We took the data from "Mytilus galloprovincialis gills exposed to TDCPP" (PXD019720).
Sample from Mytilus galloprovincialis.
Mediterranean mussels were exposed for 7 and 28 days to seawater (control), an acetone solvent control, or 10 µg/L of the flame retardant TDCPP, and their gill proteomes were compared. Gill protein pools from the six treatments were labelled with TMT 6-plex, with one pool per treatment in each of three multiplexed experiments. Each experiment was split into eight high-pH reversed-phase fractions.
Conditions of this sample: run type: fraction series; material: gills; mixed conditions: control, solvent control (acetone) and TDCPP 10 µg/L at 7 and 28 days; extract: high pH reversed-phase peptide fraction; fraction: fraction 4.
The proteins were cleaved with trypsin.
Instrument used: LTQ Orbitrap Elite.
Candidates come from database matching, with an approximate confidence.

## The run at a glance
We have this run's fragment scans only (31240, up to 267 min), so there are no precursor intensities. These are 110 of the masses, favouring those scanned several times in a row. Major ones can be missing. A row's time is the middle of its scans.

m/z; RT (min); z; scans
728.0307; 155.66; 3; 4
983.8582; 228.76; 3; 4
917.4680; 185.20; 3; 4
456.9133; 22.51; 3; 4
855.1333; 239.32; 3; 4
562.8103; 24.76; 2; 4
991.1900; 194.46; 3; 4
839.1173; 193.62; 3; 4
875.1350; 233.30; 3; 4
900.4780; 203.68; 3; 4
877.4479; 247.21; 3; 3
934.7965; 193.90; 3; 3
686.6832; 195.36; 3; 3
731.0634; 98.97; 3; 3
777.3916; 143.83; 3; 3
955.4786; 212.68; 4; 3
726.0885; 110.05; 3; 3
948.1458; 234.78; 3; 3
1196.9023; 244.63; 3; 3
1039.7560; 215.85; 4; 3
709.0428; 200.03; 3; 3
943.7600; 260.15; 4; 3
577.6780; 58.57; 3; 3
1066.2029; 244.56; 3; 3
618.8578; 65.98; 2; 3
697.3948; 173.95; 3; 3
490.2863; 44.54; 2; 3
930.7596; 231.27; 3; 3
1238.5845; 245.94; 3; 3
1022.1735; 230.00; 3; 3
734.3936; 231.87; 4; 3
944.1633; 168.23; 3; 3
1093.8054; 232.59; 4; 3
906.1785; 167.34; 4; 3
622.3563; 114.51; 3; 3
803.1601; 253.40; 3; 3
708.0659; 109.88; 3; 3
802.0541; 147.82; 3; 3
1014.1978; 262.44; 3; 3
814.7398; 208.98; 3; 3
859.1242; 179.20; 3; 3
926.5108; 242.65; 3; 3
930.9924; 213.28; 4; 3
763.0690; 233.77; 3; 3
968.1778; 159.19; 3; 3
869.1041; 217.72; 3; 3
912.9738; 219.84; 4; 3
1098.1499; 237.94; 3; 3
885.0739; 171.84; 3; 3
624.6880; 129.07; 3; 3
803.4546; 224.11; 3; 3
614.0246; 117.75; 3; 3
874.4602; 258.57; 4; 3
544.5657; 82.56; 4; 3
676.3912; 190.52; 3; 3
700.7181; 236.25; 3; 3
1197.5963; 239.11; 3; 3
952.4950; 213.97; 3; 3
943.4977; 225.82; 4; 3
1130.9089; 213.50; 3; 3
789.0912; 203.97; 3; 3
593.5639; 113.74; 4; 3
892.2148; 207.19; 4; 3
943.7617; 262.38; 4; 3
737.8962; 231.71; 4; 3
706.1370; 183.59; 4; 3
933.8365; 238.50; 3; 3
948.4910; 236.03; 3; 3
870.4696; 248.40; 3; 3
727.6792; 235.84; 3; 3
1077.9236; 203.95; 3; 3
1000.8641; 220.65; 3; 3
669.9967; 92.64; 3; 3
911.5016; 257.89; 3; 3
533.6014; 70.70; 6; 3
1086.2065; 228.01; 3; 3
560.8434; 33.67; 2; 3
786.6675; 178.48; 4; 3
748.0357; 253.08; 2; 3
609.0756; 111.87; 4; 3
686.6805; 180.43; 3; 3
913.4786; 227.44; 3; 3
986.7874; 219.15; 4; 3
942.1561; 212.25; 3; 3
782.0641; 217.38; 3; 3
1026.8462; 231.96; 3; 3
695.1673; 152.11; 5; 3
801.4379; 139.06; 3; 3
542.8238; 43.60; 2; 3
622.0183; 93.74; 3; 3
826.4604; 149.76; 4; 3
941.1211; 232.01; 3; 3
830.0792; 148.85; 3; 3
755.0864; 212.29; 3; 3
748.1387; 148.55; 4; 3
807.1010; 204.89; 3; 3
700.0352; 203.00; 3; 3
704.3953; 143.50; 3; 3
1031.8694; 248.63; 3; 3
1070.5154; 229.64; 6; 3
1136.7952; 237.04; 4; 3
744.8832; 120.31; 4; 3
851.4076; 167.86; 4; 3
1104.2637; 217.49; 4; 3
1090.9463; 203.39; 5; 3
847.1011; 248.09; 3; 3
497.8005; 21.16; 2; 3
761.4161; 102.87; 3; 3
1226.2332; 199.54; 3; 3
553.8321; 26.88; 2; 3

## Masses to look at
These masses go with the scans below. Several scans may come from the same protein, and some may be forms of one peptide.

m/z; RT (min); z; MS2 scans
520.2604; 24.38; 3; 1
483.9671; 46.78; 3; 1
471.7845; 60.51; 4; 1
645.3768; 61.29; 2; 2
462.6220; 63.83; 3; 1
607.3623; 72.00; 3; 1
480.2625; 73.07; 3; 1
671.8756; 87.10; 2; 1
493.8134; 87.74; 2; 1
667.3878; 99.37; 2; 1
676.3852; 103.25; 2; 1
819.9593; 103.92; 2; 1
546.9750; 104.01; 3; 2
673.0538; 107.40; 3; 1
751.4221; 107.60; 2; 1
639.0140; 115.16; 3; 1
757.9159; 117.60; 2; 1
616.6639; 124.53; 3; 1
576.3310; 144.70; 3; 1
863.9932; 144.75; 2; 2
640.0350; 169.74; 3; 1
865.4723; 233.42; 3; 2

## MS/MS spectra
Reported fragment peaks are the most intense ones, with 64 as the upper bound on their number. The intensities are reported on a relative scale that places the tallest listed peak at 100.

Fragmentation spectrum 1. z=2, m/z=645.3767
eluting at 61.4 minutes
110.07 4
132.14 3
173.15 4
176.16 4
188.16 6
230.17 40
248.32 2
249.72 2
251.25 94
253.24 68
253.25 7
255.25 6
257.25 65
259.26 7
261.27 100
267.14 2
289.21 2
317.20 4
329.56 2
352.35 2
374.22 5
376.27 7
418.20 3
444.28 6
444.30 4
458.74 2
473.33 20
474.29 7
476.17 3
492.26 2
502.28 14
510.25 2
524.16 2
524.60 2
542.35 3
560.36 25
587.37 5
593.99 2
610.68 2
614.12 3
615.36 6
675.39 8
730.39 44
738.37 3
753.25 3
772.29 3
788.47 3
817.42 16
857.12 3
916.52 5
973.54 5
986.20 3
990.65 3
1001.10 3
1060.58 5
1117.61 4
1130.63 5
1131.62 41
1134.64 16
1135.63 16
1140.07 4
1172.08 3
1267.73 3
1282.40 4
Suggested sequence: (tmt)-SGQLDSPK(tmt)
Confidence in the match: 0.99
Competing matches: none in contention
Annotation:
mz,ion
376.27,y1
473.33,y2
560.36,y3
675.39,y4
788.47,y5
916.52,y6
973.54,y7
317.20,b1
374.22,b2
502.28,b3
615.36,b4
730.39,b5
817.42,b6
542.35,y3-H2O
289.21,a1
474.29,a3
587.37,a4
230.17,whole tag

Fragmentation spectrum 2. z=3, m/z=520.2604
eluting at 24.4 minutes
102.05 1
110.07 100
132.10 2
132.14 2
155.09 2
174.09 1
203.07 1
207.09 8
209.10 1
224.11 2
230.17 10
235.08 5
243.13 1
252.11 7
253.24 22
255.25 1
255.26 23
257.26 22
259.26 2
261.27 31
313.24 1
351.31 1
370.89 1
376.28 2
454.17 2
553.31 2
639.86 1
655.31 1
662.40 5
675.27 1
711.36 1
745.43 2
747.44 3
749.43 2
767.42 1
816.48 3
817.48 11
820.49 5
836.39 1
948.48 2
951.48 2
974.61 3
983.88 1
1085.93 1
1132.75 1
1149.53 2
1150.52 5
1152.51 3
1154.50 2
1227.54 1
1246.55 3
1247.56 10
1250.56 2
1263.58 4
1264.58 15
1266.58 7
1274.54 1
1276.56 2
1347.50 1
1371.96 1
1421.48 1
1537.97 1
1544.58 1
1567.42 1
Suggested sequence: HNSDSDRK(tmt)EEL
Confidence in the match: 0.70
Competing matches: none in contention
Annotation:
mz,ion
132.10,y1
747.44,y4
553.31,y7++
711.36,y10++
252.11,b2
454.17,b4
243.13,y2-H2O
235.08,b2-NH3
224.11,a2
102.05,imm(E)
110.07,imm(H)
230.17,whole tag

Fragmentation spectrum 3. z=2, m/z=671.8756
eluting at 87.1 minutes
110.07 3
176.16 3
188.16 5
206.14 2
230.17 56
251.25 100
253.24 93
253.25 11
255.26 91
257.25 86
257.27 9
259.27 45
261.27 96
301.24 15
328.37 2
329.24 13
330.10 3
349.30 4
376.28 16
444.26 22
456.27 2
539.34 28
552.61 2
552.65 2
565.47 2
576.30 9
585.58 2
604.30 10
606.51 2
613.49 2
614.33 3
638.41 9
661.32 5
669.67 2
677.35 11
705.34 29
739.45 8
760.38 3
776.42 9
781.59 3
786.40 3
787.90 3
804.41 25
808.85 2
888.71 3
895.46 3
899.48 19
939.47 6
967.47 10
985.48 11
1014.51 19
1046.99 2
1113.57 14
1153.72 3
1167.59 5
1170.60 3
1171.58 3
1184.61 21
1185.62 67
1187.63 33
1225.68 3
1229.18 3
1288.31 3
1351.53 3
Suggested sequence: (tmt)-VDC(cam)TVYK(tmt)
Confidence in the match: 0.99
Competing matches: none in contention
Annotation:
mz,ion
376.28,y1
539.34,y2
638.41,y3
739.45,y4
899.48,y5
1014.51,y6
329.24,b1
444.26,b2
604.30,b3
705.34,b4
804.41,b5
967.47,b6
786.40,b5-H2O
301.24,a1
576.30,a3
677.35,a4
776.42,a5
230.17,whole tag

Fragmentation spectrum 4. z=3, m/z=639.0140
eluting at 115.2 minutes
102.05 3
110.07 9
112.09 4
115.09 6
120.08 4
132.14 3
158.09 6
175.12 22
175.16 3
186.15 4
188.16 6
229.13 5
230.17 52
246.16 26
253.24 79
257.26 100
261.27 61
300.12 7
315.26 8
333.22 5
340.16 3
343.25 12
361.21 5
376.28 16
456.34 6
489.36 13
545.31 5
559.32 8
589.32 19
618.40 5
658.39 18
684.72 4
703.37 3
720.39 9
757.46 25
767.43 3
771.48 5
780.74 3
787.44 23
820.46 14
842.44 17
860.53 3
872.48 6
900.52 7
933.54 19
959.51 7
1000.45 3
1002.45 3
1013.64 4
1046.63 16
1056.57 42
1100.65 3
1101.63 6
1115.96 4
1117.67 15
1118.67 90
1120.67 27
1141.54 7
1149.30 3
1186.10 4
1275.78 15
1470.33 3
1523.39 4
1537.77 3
Suggested sequence: (tmt)-MLDGGRPSDVVALEAR
Confidence in the match: 0.99
Competing matches: none in contention
Annotation:
mz,ion
175.12,y1
246.16,y2
559.32,y5
658.39,y6
757.46,y7
872.48,y8
959.51,y9
1056.57,y10
361.21,b1
589.32,b3
703.37,b5
158.09,y1-NH3
229.13,y2-NH3
842.44,b6-NH3
1141.54,b9-NH3
333.22,a1
300.12,int PSD
102.05,imm(E)
112.09,imm(R-NH3)
230.17,whole tag

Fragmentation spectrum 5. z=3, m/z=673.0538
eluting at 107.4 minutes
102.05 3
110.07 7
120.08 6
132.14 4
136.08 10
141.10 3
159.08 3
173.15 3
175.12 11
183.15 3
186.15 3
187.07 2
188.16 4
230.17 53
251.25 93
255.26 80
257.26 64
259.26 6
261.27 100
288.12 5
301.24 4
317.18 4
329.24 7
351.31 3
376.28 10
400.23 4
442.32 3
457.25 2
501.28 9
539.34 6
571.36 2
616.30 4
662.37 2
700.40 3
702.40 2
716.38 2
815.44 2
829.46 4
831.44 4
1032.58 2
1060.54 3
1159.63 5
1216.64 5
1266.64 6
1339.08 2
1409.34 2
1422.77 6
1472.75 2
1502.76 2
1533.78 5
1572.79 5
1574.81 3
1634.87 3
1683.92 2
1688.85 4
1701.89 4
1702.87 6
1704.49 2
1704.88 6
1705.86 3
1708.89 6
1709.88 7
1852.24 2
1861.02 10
Suggested sequence: (tmt)-VLEEEK(tmt)EYYK(tmt)
Confidence in the match: 0.90
Competing matches: none in contention
Annotation:
mz,ion
376.28,y1
539.34,y2
702.40,y3
831.44,y4
329.24,b1
442.32,b2
571.36,b3
700.40,b4
829.46,b5
301.24,a1
102.05,imm(E)
136.08,imm(Y)
230.17,whole tag

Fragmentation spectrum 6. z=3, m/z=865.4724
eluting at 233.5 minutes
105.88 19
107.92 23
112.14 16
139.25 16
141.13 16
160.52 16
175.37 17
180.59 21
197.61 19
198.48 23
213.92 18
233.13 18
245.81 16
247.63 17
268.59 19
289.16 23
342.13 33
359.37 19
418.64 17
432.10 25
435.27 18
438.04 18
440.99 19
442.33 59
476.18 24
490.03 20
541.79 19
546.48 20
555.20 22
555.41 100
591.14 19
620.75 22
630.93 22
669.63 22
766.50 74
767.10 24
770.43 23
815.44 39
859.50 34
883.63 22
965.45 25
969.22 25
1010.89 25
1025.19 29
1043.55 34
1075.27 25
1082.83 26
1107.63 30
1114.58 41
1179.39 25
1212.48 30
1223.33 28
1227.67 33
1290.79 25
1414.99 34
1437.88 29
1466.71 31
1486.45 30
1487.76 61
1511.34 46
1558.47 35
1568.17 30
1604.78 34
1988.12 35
Suggested sequence: (tmt)-LVIPNPEDPYIADLLQVADNR
Confidence in the match: 0.90
Competing matches: none in contention
Annotation:
mz,ion
289.16,y2
815.44,y7
1043.55,y9
1114.58,y10
1227.67,y11
442.33,b2
555.41,b3
766.50,b5
1107.63,b8
342.13,int PED

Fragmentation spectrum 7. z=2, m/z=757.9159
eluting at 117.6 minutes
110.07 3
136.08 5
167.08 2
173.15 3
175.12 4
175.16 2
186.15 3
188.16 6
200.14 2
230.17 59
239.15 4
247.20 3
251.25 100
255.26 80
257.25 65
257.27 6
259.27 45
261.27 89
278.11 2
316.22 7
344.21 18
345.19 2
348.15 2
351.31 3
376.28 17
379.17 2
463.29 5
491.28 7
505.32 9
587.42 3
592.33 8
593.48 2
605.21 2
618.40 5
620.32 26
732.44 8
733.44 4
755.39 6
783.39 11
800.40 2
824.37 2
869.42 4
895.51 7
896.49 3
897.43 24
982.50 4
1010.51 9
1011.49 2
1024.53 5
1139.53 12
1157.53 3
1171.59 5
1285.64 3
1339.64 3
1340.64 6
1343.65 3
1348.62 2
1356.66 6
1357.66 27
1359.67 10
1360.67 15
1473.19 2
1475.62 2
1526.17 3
Suggested sequence: (tmt)-NFEYNLEK(tmt)
Confidence in the match: 0.99
Competing matches: none in contention
Annotation:
mz,ion
376.28,y1
505.32,y2
618.40,y3
732.44,y4
895.51,y5
344.21,b1
491.28,b2
620.32,b3
783.39,b4
897.43,b5
1010.51,b6
316.22,a1
463.29,a2
592.33,a3
755.39,a4
136.08,imm(Y)
230.17,whole tag

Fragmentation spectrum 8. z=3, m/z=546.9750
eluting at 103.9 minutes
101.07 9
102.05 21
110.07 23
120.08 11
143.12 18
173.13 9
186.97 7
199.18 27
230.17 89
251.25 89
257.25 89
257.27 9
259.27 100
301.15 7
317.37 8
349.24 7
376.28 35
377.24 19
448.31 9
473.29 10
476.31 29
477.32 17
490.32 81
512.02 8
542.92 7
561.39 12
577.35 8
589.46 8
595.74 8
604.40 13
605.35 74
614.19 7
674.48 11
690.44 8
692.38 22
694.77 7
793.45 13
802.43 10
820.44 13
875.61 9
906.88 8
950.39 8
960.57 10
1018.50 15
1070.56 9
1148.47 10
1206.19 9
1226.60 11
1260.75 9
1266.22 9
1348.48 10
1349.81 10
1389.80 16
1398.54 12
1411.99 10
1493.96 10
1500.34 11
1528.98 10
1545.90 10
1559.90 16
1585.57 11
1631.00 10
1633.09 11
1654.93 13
Suggested sequence: (tmt)-FVESQESLNK(tmt)
Confidence in the match: 0.99
Competing matches: none in contention
Annotation:
mz,ion
376.28,y1
490.32,y2
690.44,y4
377.24,b1
476.31,b2
605.35,b3
692.38,b4
820.44,b5
473.29,y2-NH3
802.43,b5-H2O
1018.50,b7-H2O
349.24,a1
448.31,a2
577.35,a3
101.07,imm(Q)
102.05,imm(E)
120.08,imm(F)
230.17,whole tag

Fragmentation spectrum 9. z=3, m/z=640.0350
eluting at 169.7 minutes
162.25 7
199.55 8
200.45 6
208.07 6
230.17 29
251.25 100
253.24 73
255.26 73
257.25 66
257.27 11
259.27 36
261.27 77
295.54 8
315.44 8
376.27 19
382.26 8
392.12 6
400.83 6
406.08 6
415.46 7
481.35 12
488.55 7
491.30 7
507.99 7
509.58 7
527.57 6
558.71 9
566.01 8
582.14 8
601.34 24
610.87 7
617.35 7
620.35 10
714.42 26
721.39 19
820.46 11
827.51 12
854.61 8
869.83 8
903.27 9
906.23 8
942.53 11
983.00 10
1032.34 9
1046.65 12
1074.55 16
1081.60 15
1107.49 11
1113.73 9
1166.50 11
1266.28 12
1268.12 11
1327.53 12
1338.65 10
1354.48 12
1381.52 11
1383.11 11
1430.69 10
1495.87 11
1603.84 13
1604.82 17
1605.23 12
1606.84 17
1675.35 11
Suggested sequence: (tmt)-LEELLDRVTEDK(tmt)
Confidence in the match: 0.99
Competing matches: none in contention
Annotation:
mz,ion
376.27,y1
491.30,y2
620.35,y3
721.39,y4
820.46,y5
601.34,b3
714.42,b4
827.51,b5
942.53,b6
1074.55,y7-NH3
1081.60,b7-NH3
230.17,whole tag

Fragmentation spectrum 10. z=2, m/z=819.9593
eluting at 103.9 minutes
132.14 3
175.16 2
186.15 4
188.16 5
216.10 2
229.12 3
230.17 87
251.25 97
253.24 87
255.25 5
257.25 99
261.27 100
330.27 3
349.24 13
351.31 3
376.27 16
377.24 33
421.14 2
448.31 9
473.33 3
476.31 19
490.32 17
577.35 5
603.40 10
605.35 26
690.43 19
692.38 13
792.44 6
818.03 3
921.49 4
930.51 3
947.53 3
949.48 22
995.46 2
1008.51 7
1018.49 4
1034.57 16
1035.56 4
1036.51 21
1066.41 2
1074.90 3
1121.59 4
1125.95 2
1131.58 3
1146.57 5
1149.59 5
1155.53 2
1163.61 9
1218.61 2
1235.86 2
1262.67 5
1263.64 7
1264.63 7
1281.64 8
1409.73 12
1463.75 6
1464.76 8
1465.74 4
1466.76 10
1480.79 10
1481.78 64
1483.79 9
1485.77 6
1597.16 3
Same neutral mass as scan 8, at another charge and at about the same time. The peaks in common include that scan's b1, b2, b3, b4, y1, y2 and y4.
Suggested sequence: (tmt)-FVESQESLNK(tmt)
Confidence in the match: 0.99
Competing matches: none in contention
Annotation:
mz,ion
376.27,y1
490.32,y2
603.40,y3
690.43,y4
947.53,y6
1034.57,y7
1163.61,y8
1262.67,y9
377.24,b1
476.31,b2
605.35,b3
692.38,b4
949.48,b6
1036.51,b7
1149.59,b8
1263.64,b9
930.51,y6-NH3
1146.57,y8-NH3
349.24,a1
448.31,a2
577.35,a3
921.49,a6
230.17,whole tag

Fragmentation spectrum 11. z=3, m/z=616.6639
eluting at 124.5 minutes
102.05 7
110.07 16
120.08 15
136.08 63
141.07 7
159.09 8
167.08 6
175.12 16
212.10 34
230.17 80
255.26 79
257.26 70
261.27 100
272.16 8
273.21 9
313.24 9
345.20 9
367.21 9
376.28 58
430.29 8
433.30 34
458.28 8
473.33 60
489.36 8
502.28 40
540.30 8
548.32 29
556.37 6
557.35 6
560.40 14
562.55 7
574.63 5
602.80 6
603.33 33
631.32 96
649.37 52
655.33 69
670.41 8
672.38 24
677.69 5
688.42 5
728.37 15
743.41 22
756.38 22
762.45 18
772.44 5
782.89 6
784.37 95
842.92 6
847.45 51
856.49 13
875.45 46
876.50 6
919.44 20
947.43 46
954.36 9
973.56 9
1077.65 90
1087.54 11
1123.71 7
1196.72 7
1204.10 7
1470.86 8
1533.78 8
Suggested sequence: (tmt)-GTNEPFPNITDGK(tmt)
Confidence in the match: 0.90
Competing matches: none in contention
Annotation:
mz,ion
376.28,y1
433.30,y2
548.32,y3
649.37,y4
762.45,y5
876.50,y6
973.56,y7
502.28,b3
631.32,b4
728.37,b5
875.45,b6
603.33,a4
847.45,a6
102.05,imm(E)
120.08,imm(F)
230.17,whole tag

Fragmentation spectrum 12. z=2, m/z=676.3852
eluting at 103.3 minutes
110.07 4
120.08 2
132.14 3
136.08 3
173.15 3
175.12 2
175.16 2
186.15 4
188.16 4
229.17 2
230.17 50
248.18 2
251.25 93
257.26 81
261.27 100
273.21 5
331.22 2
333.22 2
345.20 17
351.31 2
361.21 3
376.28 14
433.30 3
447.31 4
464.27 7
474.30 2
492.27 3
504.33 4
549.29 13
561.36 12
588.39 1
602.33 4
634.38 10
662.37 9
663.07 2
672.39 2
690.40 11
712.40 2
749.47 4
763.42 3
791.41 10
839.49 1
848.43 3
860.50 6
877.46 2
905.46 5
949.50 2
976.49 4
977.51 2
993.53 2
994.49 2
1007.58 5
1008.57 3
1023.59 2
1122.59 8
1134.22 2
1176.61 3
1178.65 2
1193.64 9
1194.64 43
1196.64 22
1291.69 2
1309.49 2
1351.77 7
Suggested sequence: (tmt)-DFGIEGGAK(tmt)
Confidence in the match: 0.99
Competing matches: none in contention
Annotation:
mz,ion
376.28,y1
447.31,y2
504.33,y3
561.36,y4
690.40,y5
860.50,y7
1007.58,y8
345.20,b1
492.27,b2
549.29,b3
662.37,b4
791.41,b5
848.43,b6
905.46,b7
976.49,b8
672.39,y5-H2O
464.27,a2
634.38,a4
763.42,a5
877.46,a7
1351.77,precursor
120.08,imm(F)
230.17,whole tag

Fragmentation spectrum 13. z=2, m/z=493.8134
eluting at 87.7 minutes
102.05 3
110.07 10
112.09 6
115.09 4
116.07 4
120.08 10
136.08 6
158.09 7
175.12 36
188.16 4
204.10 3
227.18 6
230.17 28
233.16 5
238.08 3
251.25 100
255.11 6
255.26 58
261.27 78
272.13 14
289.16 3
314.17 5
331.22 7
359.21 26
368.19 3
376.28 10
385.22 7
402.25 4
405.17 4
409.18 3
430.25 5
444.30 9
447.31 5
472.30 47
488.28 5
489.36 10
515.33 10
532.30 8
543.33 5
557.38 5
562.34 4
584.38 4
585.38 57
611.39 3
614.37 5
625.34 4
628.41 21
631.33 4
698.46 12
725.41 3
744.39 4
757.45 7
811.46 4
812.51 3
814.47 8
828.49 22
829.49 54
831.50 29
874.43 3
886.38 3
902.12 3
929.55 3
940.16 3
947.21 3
Suggested sequence: (tmt)-ELIIGGR
Confidence in the match: 0.20
Competing matches: (tmt)-ELLLGGR (prob. 0.20); (tmt)-ELLIGGR (prob. 0.20)
These differ only by I and L, which have the same mass.
Annotation (best match):
mz,ion
175.12,y1
289.16,y3
402.25,y4
515.33,y5
628.41,y6
359.21,b1
472.30,b2
585.38,b3
698.46,b4
812.51,b6
158.09,y1-NH3
272.13,y3-NH3
385.22,y4-NH3
611.39,y6-NH3
331.22,a1
444.30,a2
557.38,a3
102.05,imm(E)
112.09,imm(R-NH3)
230.17,whole tag

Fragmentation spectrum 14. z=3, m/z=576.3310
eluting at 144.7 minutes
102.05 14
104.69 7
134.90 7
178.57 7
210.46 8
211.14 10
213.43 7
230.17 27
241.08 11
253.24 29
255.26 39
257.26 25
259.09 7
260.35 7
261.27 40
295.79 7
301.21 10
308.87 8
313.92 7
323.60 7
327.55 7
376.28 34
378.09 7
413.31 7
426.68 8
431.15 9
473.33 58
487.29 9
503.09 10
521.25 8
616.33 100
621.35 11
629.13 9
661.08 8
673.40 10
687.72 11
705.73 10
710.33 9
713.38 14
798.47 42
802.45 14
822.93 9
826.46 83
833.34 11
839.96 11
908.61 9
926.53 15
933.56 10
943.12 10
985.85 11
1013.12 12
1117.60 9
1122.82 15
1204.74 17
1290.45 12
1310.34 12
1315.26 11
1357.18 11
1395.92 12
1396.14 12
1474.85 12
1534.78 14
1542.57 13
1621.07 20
Suggested sequence: (tmt)-AWEPLVEEAPK(tmt)
Confidence in the match: 0.99
Competing matches: none in contention
Annotation:
mz,ion
376.28,y1
473.33,y2
673.40,y4
802.45,y5
301.21,b1
487.29,b2
616.33,b3
713.38,b4
826.46,b5
102.05,imm(E)
230.17,whole tag

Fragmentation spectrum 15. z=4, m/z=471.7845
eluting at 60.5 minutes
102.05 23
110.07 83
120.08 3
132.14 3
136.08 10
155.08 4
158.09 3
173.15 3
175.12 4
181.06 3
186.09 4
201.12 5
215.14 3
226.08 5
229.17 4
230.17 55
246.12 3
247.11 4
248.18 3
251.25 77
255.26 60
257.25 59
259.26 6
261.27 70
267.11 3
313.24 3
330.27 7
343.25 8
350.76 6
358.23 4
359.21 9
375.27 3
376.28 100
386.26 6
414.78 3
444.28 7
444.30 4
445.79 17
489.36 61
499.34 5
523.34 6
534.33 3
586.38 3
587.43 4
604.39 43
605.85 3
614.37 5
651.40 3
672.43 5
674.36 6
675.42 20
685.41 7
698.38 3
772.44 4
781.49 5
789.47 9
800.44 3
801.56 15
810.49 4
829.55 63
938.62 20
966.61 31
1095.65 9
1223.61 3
Suggested sequence: (tmt)-K(tmt)LEHENADLK(tmt)
Confidence in the match: 0.99
Competing matches: none in contention
Annotation:
mz,ion
376.28,y1
489.36,y2
604.39,y3
675.42,y4
789.47,y5
587.43,b1
350.76,b2++
829.55,b3
966.61,b4
1095.65,b5
698.38,b8++
586.38,y3-H2O
772.44,y5-NH3
801.56,a3
938.62,a4
158.09,int NA-CO
186.09,int NA
267.11,int EH
102.05,imm(E)
110.07,imm(H)
230.17,whole tag

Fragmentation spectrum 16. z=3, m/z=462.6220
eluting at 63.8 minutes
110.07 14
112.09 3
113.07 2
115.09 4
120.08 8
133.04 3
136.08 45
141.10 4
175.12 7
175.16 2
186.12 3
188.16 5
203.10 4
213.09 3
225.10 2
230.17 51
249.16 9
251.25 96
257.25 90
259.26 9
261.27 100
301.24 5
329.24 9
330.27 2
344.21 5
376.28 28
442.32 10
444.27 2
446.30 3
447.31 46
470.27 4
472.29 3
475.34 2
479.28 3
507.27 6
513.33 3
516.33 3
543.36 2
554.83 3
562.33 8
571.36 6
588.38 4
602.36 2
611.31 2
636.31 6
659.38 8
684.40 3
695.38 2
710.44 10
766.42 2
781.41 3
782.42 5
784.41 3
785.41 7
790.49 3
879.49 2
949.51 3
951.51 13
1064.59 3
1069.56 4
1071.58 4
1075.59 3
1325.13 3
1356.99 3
Suggested sequence: (tmt)-VLERPN(deam)AK(tmt)
Confidence in the match: 0.99
Competing matches: none in contention
Annotation:
mz,ion
376.28,y1
447.31,y2
329.24,b1
442.32,b2
571.36,b3
470.27,b6++
710.44,b4-NH3
301.24,a1
112.09,imm(R-NH3)
230.17,whole tag

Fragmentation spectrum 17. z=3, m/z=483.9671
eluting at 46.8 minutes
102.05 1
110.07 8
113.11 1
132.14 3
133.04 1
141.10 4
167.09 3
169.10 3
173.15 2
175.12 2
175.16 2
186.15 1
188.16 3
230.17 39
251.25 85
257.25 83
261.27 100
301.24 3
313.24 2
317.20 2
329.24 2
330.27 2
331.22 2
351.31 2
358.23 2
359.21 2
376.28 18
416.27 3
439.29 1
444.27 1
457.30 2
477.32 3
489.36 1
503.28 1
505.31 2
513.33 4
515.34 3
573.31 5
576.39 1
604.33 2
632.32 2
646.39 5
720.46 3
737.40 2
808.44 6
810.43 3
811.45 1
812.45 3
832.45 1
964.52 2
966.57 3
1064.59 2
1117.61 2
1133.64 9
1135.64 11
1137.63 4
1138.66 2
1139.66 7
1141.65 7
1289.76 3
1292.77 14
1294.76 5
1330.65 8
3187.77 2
Suggested sequence: (tmt)-VEDSGK(tmt)K(tmt)
Confidence in the match: 0.85
Competing matches: none in contention
Annotation:
mz,ion
376.28,y1
439.29,y4++
329.24,b1
573.31,b3
301.24,a1
102.05,imm(E)
230.17,whole tag

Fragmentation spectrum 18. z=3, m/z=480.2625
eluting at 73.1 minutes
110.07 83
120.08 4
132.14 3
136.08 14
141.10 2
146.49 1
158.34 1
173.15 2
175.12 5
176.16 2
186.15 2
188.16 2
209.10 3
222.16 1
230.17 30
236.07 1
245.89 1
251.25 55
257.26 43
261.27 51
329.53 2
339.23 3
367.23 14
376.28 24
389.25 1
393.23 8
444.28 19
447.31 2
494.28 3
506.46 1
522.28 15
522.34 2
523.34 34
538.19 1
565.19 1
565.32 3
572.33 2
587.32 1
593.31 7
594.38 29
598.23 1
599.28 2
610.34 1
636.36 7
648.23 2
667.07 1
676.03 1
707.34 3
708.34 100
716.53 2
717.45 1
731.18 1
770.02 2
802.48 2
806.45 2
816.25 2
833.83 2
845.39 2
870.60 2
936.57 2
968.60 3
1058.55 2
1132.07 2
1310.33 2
Suggested sequence: (tmt)-YEADHAFK(tmt)
Confidence in the match: 0.99
Competing matches: none in contention
Annotation:
mz,ion
376.28,y1
523.34,y2
594.38,y3
393.23,b1
522.28,b2
593.31,b3
708.34,b4
845.39,b5
494.28,a2
565.32,a3
209.10,int HA
110.07,imm(H)
120.08,imm(F)
136.08,imm(Y)
230.17,whole tag

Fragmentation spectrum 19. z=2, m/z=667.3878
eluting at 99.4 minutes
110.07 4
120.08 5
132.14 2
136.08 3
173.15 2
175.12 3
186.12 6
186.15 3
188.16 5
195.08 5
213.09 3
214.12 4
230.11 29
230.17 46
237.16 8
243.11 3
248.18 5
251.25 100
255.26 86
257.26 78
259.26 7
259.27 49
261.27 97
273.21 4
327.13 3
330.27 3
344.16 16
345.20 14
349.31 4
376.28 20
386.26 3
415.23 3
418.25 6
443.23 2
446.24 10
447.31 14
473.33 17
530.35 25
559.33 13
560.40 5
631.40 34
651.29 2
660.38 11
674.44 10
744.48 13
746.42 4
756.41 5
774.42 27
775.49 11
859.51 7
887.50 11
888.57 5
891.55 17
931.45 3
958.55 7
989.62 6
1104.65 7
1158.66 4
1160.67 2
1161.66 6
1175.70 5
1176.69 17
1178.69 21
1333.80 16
Suggested sequence: TQNVFLTGPK(tmt)
Confidence in the match: 0.99
Competing matches: none in contention
Annotation:
mz,ion
376.28,y1
473.33,y2
530.35,y3
631.40,y4
744.48,y5
891.55,y6
230.11,b2
344.16,b3
443.23,b4
213.09,b2-NH3
327.13,b3-NH3
415.23,a4
120.08,imm(F)
230.17,whole tag

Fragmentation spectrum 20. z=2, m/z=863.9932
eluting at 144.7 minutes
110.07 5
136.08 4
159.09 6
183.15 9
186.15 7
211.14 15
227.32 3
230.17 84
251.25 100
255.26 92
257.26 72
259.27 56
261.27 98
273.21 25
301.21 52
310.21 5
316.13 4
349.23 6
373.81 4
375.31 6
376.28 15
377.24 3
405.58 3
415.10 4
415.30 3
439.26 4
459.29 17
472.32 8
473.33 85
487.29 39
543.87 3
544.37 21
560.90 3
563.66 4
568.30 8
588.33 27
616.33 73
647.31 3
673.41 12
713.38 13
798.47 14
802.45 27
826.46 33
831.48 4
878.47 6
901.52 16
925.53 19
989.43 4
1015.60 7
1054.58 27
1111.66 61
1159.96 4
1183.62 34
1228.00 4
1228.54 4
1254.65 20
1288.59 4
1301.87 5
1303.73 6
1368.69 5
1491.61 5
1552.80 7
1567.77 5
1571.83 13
Same neutral mass as scan 14, at another charge and at about the same time. Shared peaks include that scan's b2, b3, b4, b5, y1, y2, y4 and y5.
Suggested sequence: (tmt)-AWEPLVEEAPK(tmt)
Confidence in the match: 0.99
Competing matches: none in contention
Annotation:
mz,ion
376.28,y1
473.33,y2
544.37,y3
673.41,y4
802.45,y5
901.52,y6
1111.66,y8
301.21,b1
487.29,b2
616.33,b3
713.38,b4
826.46,b5
925.53,b6
1054.58,b7
1183.62,b8
1254.65,b9
273.21,a1
459.29,a2
588.33,a3
798.47,a5
183.15,int PL-CO
211.14,int PL
310.21,int PLV
316.13,int WE
439.26,int EPLV
568.30,int PLVEE
159.09,imm(W)
230.17,whole tag

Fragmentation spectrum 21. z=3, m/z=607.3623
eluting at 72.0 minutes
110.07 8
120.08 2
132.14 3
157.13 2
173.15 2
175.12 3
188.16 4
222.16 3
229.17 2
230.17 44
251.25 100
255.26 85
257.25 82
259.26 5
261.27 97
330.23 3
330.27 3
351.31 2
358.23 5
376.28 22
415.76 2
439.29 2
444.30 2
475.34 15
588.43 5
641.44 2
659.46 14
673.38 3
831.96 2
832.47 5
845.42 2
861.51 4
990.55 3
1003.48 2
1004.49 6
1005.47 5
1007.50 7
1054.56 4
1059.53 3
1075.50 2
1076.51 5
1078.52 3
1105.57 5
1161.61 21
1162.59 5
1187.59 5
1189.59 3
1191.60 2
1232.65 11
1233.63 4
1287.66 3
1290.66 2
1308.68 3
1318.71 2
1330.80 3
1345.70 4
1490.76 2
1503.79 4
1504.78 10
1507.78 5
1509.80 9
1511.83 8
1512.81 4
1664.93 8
Suggested sequence: (tmt)-QK(tmt)DESDAIVK(tmt)
Confidence in the match: 0.99
Competing matches: none in contention
Annotation:
mz,ion
376.28,y1
475.34,y2
588.43,y3
659.46,y4
330.23,y4++
358.23,b1
415.76,b3++
1161.61,b6
1232.65,b7
673.38,b8++
230.17,whole tag

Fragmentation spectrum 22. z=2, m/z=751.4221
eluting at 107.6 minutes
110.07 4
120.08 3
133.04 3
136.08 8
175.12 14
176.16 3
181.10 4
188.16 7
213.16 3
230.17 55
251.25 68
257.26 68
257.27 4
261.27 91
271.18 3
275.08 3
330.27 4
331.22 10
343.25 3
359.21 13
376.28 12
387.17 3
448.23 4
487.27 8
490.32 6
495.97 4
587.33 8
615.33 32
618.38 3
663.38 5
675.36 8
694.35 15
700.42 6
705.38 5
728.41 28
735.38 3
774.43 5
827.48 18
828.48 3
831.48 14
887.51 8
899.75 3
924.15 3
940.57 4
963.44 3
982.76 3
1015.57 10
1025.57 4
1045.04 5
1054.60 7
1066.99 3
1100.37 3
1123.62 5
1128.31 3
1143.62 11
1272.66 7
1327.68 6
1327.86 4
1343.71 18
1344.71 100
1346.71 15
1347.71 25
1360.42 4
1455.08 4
Suggested sequence: (tmt)-EQQIVLNC(cam)IR
Confidence in the match: 0.99
Competing matches: none in contention
Annotation:
mz,ion
175.12,y1
448.23,y3
675.36,y5
774.43,y6
887.51,y7
1015.57,y8
1143.62,y9
359.21,b1
487.27,b2
615.33,b3
728.41,b4
827.48,b5
940.57,b6
1054.60,b7
271.18,y2-NH3
331.22,a1
587.33,a3
700.42,a4
133.04,imm(C(cam))
230.17,whole tag

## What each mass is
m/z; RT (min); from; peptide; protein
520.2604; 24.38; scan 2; HNSDSDRK(tmt)EEL (uncertain); Thioredoxin domain-containing protein 5 (A0A8B6BT38), if the peptide is right
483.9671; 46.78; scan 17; (tmt)-VEDSGK(tmt)K(tmt); Sulfide:quinone oxidoreductase, mitochondrial (A0A8B6HA03)
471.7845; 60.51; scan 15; (tmt)-K(tmt)LEHENADLK(tmt); Centrosomal protein CEP135 (A0A8B6DNA3)
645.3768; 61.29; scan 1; (tmt)-SGQLDSPK(tmt); Trans-1,2-dihydrobenzene-1,2-diol dehydrogenase (A0A8B6GTY8)
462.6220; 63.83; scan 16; (tmt)-VLERPN(deam)AK(tmt); non-specific serine/threonine protein kinase (A0A8B6DTD9)
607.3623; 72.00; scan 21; (tmt)-QK(tmt)DESDAIVK(tmt); Centrosomal protein CEP135 (A0A8B6DNA3)
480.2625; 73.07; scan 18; (tmt)-YEADHAFK(tmt); Trans-1,2-dihydrobenzene-1,2-diol dehydrogenase (A0A8B6GTY8)
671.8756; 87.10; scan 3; (tmt)-VDC(cam)TVYK(tmt); Thioredoxin domain-containing protein 5 (A0A8B6BT38)
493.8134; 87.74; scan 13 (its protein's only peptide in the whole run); (tmt)-ELIIGGR (only a guess); MYND-type domain-containing protein (A0A8B6EJE9), if the peptide is right (rests on one peptide)
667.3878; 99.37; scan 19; TQNVFLTGPK(tmt); non-specific serine/threonine protein kinase (A0A8B6DTD9)
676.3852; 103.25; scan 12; (tmt)-DFGIEGGAK(tmt); Apple domain-containing protein (A0A8B6CCQ6)
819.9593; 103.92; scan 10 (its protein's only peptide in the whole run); (tmt)-FVESQESLNK(tmt); Prefoldin alpha subunit (A0A8B6E471) (rests on one peptide)
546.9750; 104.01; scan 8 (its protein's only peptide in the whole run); (tmt)-FVESQESLNK(tmt); Prefoldin alpha subunit (A0A8B6E471) (rests on one peptide)
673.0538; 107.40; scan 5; (tmt)-VLEEEK(tmt)EYYK(tmt); Centrosomal protein CEP135 (A0A8B6DNA3)
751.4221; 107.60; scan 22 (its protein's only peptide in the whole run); (tmt)-EQQIVLNC(cam)IR; Protein HID1 (A0A8B6BQS7) (rests on one peptide)
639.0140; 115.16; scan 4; (tmt)-MLDGGRPSDVVALEAR; Centrosomal protein CEP135 (A0A8B6DNA3)
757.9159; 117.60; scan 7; (tmt)-NFEYNLEK(tmt); non-specific serine/threonine protein kinase (A0A8B6DTD9)
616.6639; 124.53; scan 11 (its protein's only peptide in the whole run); (tmt)-GTNEPFPNITDGK(tmt); Transglutaminase-like domain-containing protein (A0A8B6EUR9) (rests on one peptide)
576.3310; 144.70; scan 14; (tmt)-AWEPLVEEAPK(tmt); NADH dehydrogenase (Ubiquinone) 1 alpha subcomplex subunit 5 (A0A8B6FVU5)
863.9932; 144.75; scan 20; (tmt)-AWEPLVEEAPK(tmt); NADH dehydrogenase (Ubiquinone) 1 alpha subcomplex subunit 5 (A0A8B6FVU5)
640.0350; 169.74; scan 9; (tmt)-LEELLDRVTEDK(tmt); Centrosomal protein CEP135 (A0A8B6DNA3)
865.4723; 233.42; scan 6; (tmt)-LVIPNPEDPYIADLLQVADNR; Centrosomal protein CEP135 (A0A8B6DNA3)

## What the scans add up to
- Scans 1 and 18: 2 peptides of Trans-1,2-dihydrobenzene-1,2-diol dehydrogenase (MGAL_10B091397, A0A8B6GTY8). These scans cover residues 293-300 and 304-311 of its 335 residues.
- Scans 4, 5, 6, 9, 15 and 21: 6 peptides of Centrosomal protein CEP135 (MGAL_10B079780, A0A8B6DNA3). These scans cover residues 96-105, 113-122, 190-210, 252-267, 408-419 and 535-544 of its 566 residues.
- Scans 7, 16 and 19: 3 peptides of non-specific serine/threonine protein kinase (MGAL_10B009719, A0A8B6DTD9). These scans cover residues 138-147, 160-167 and 519-526 of its 536 residues.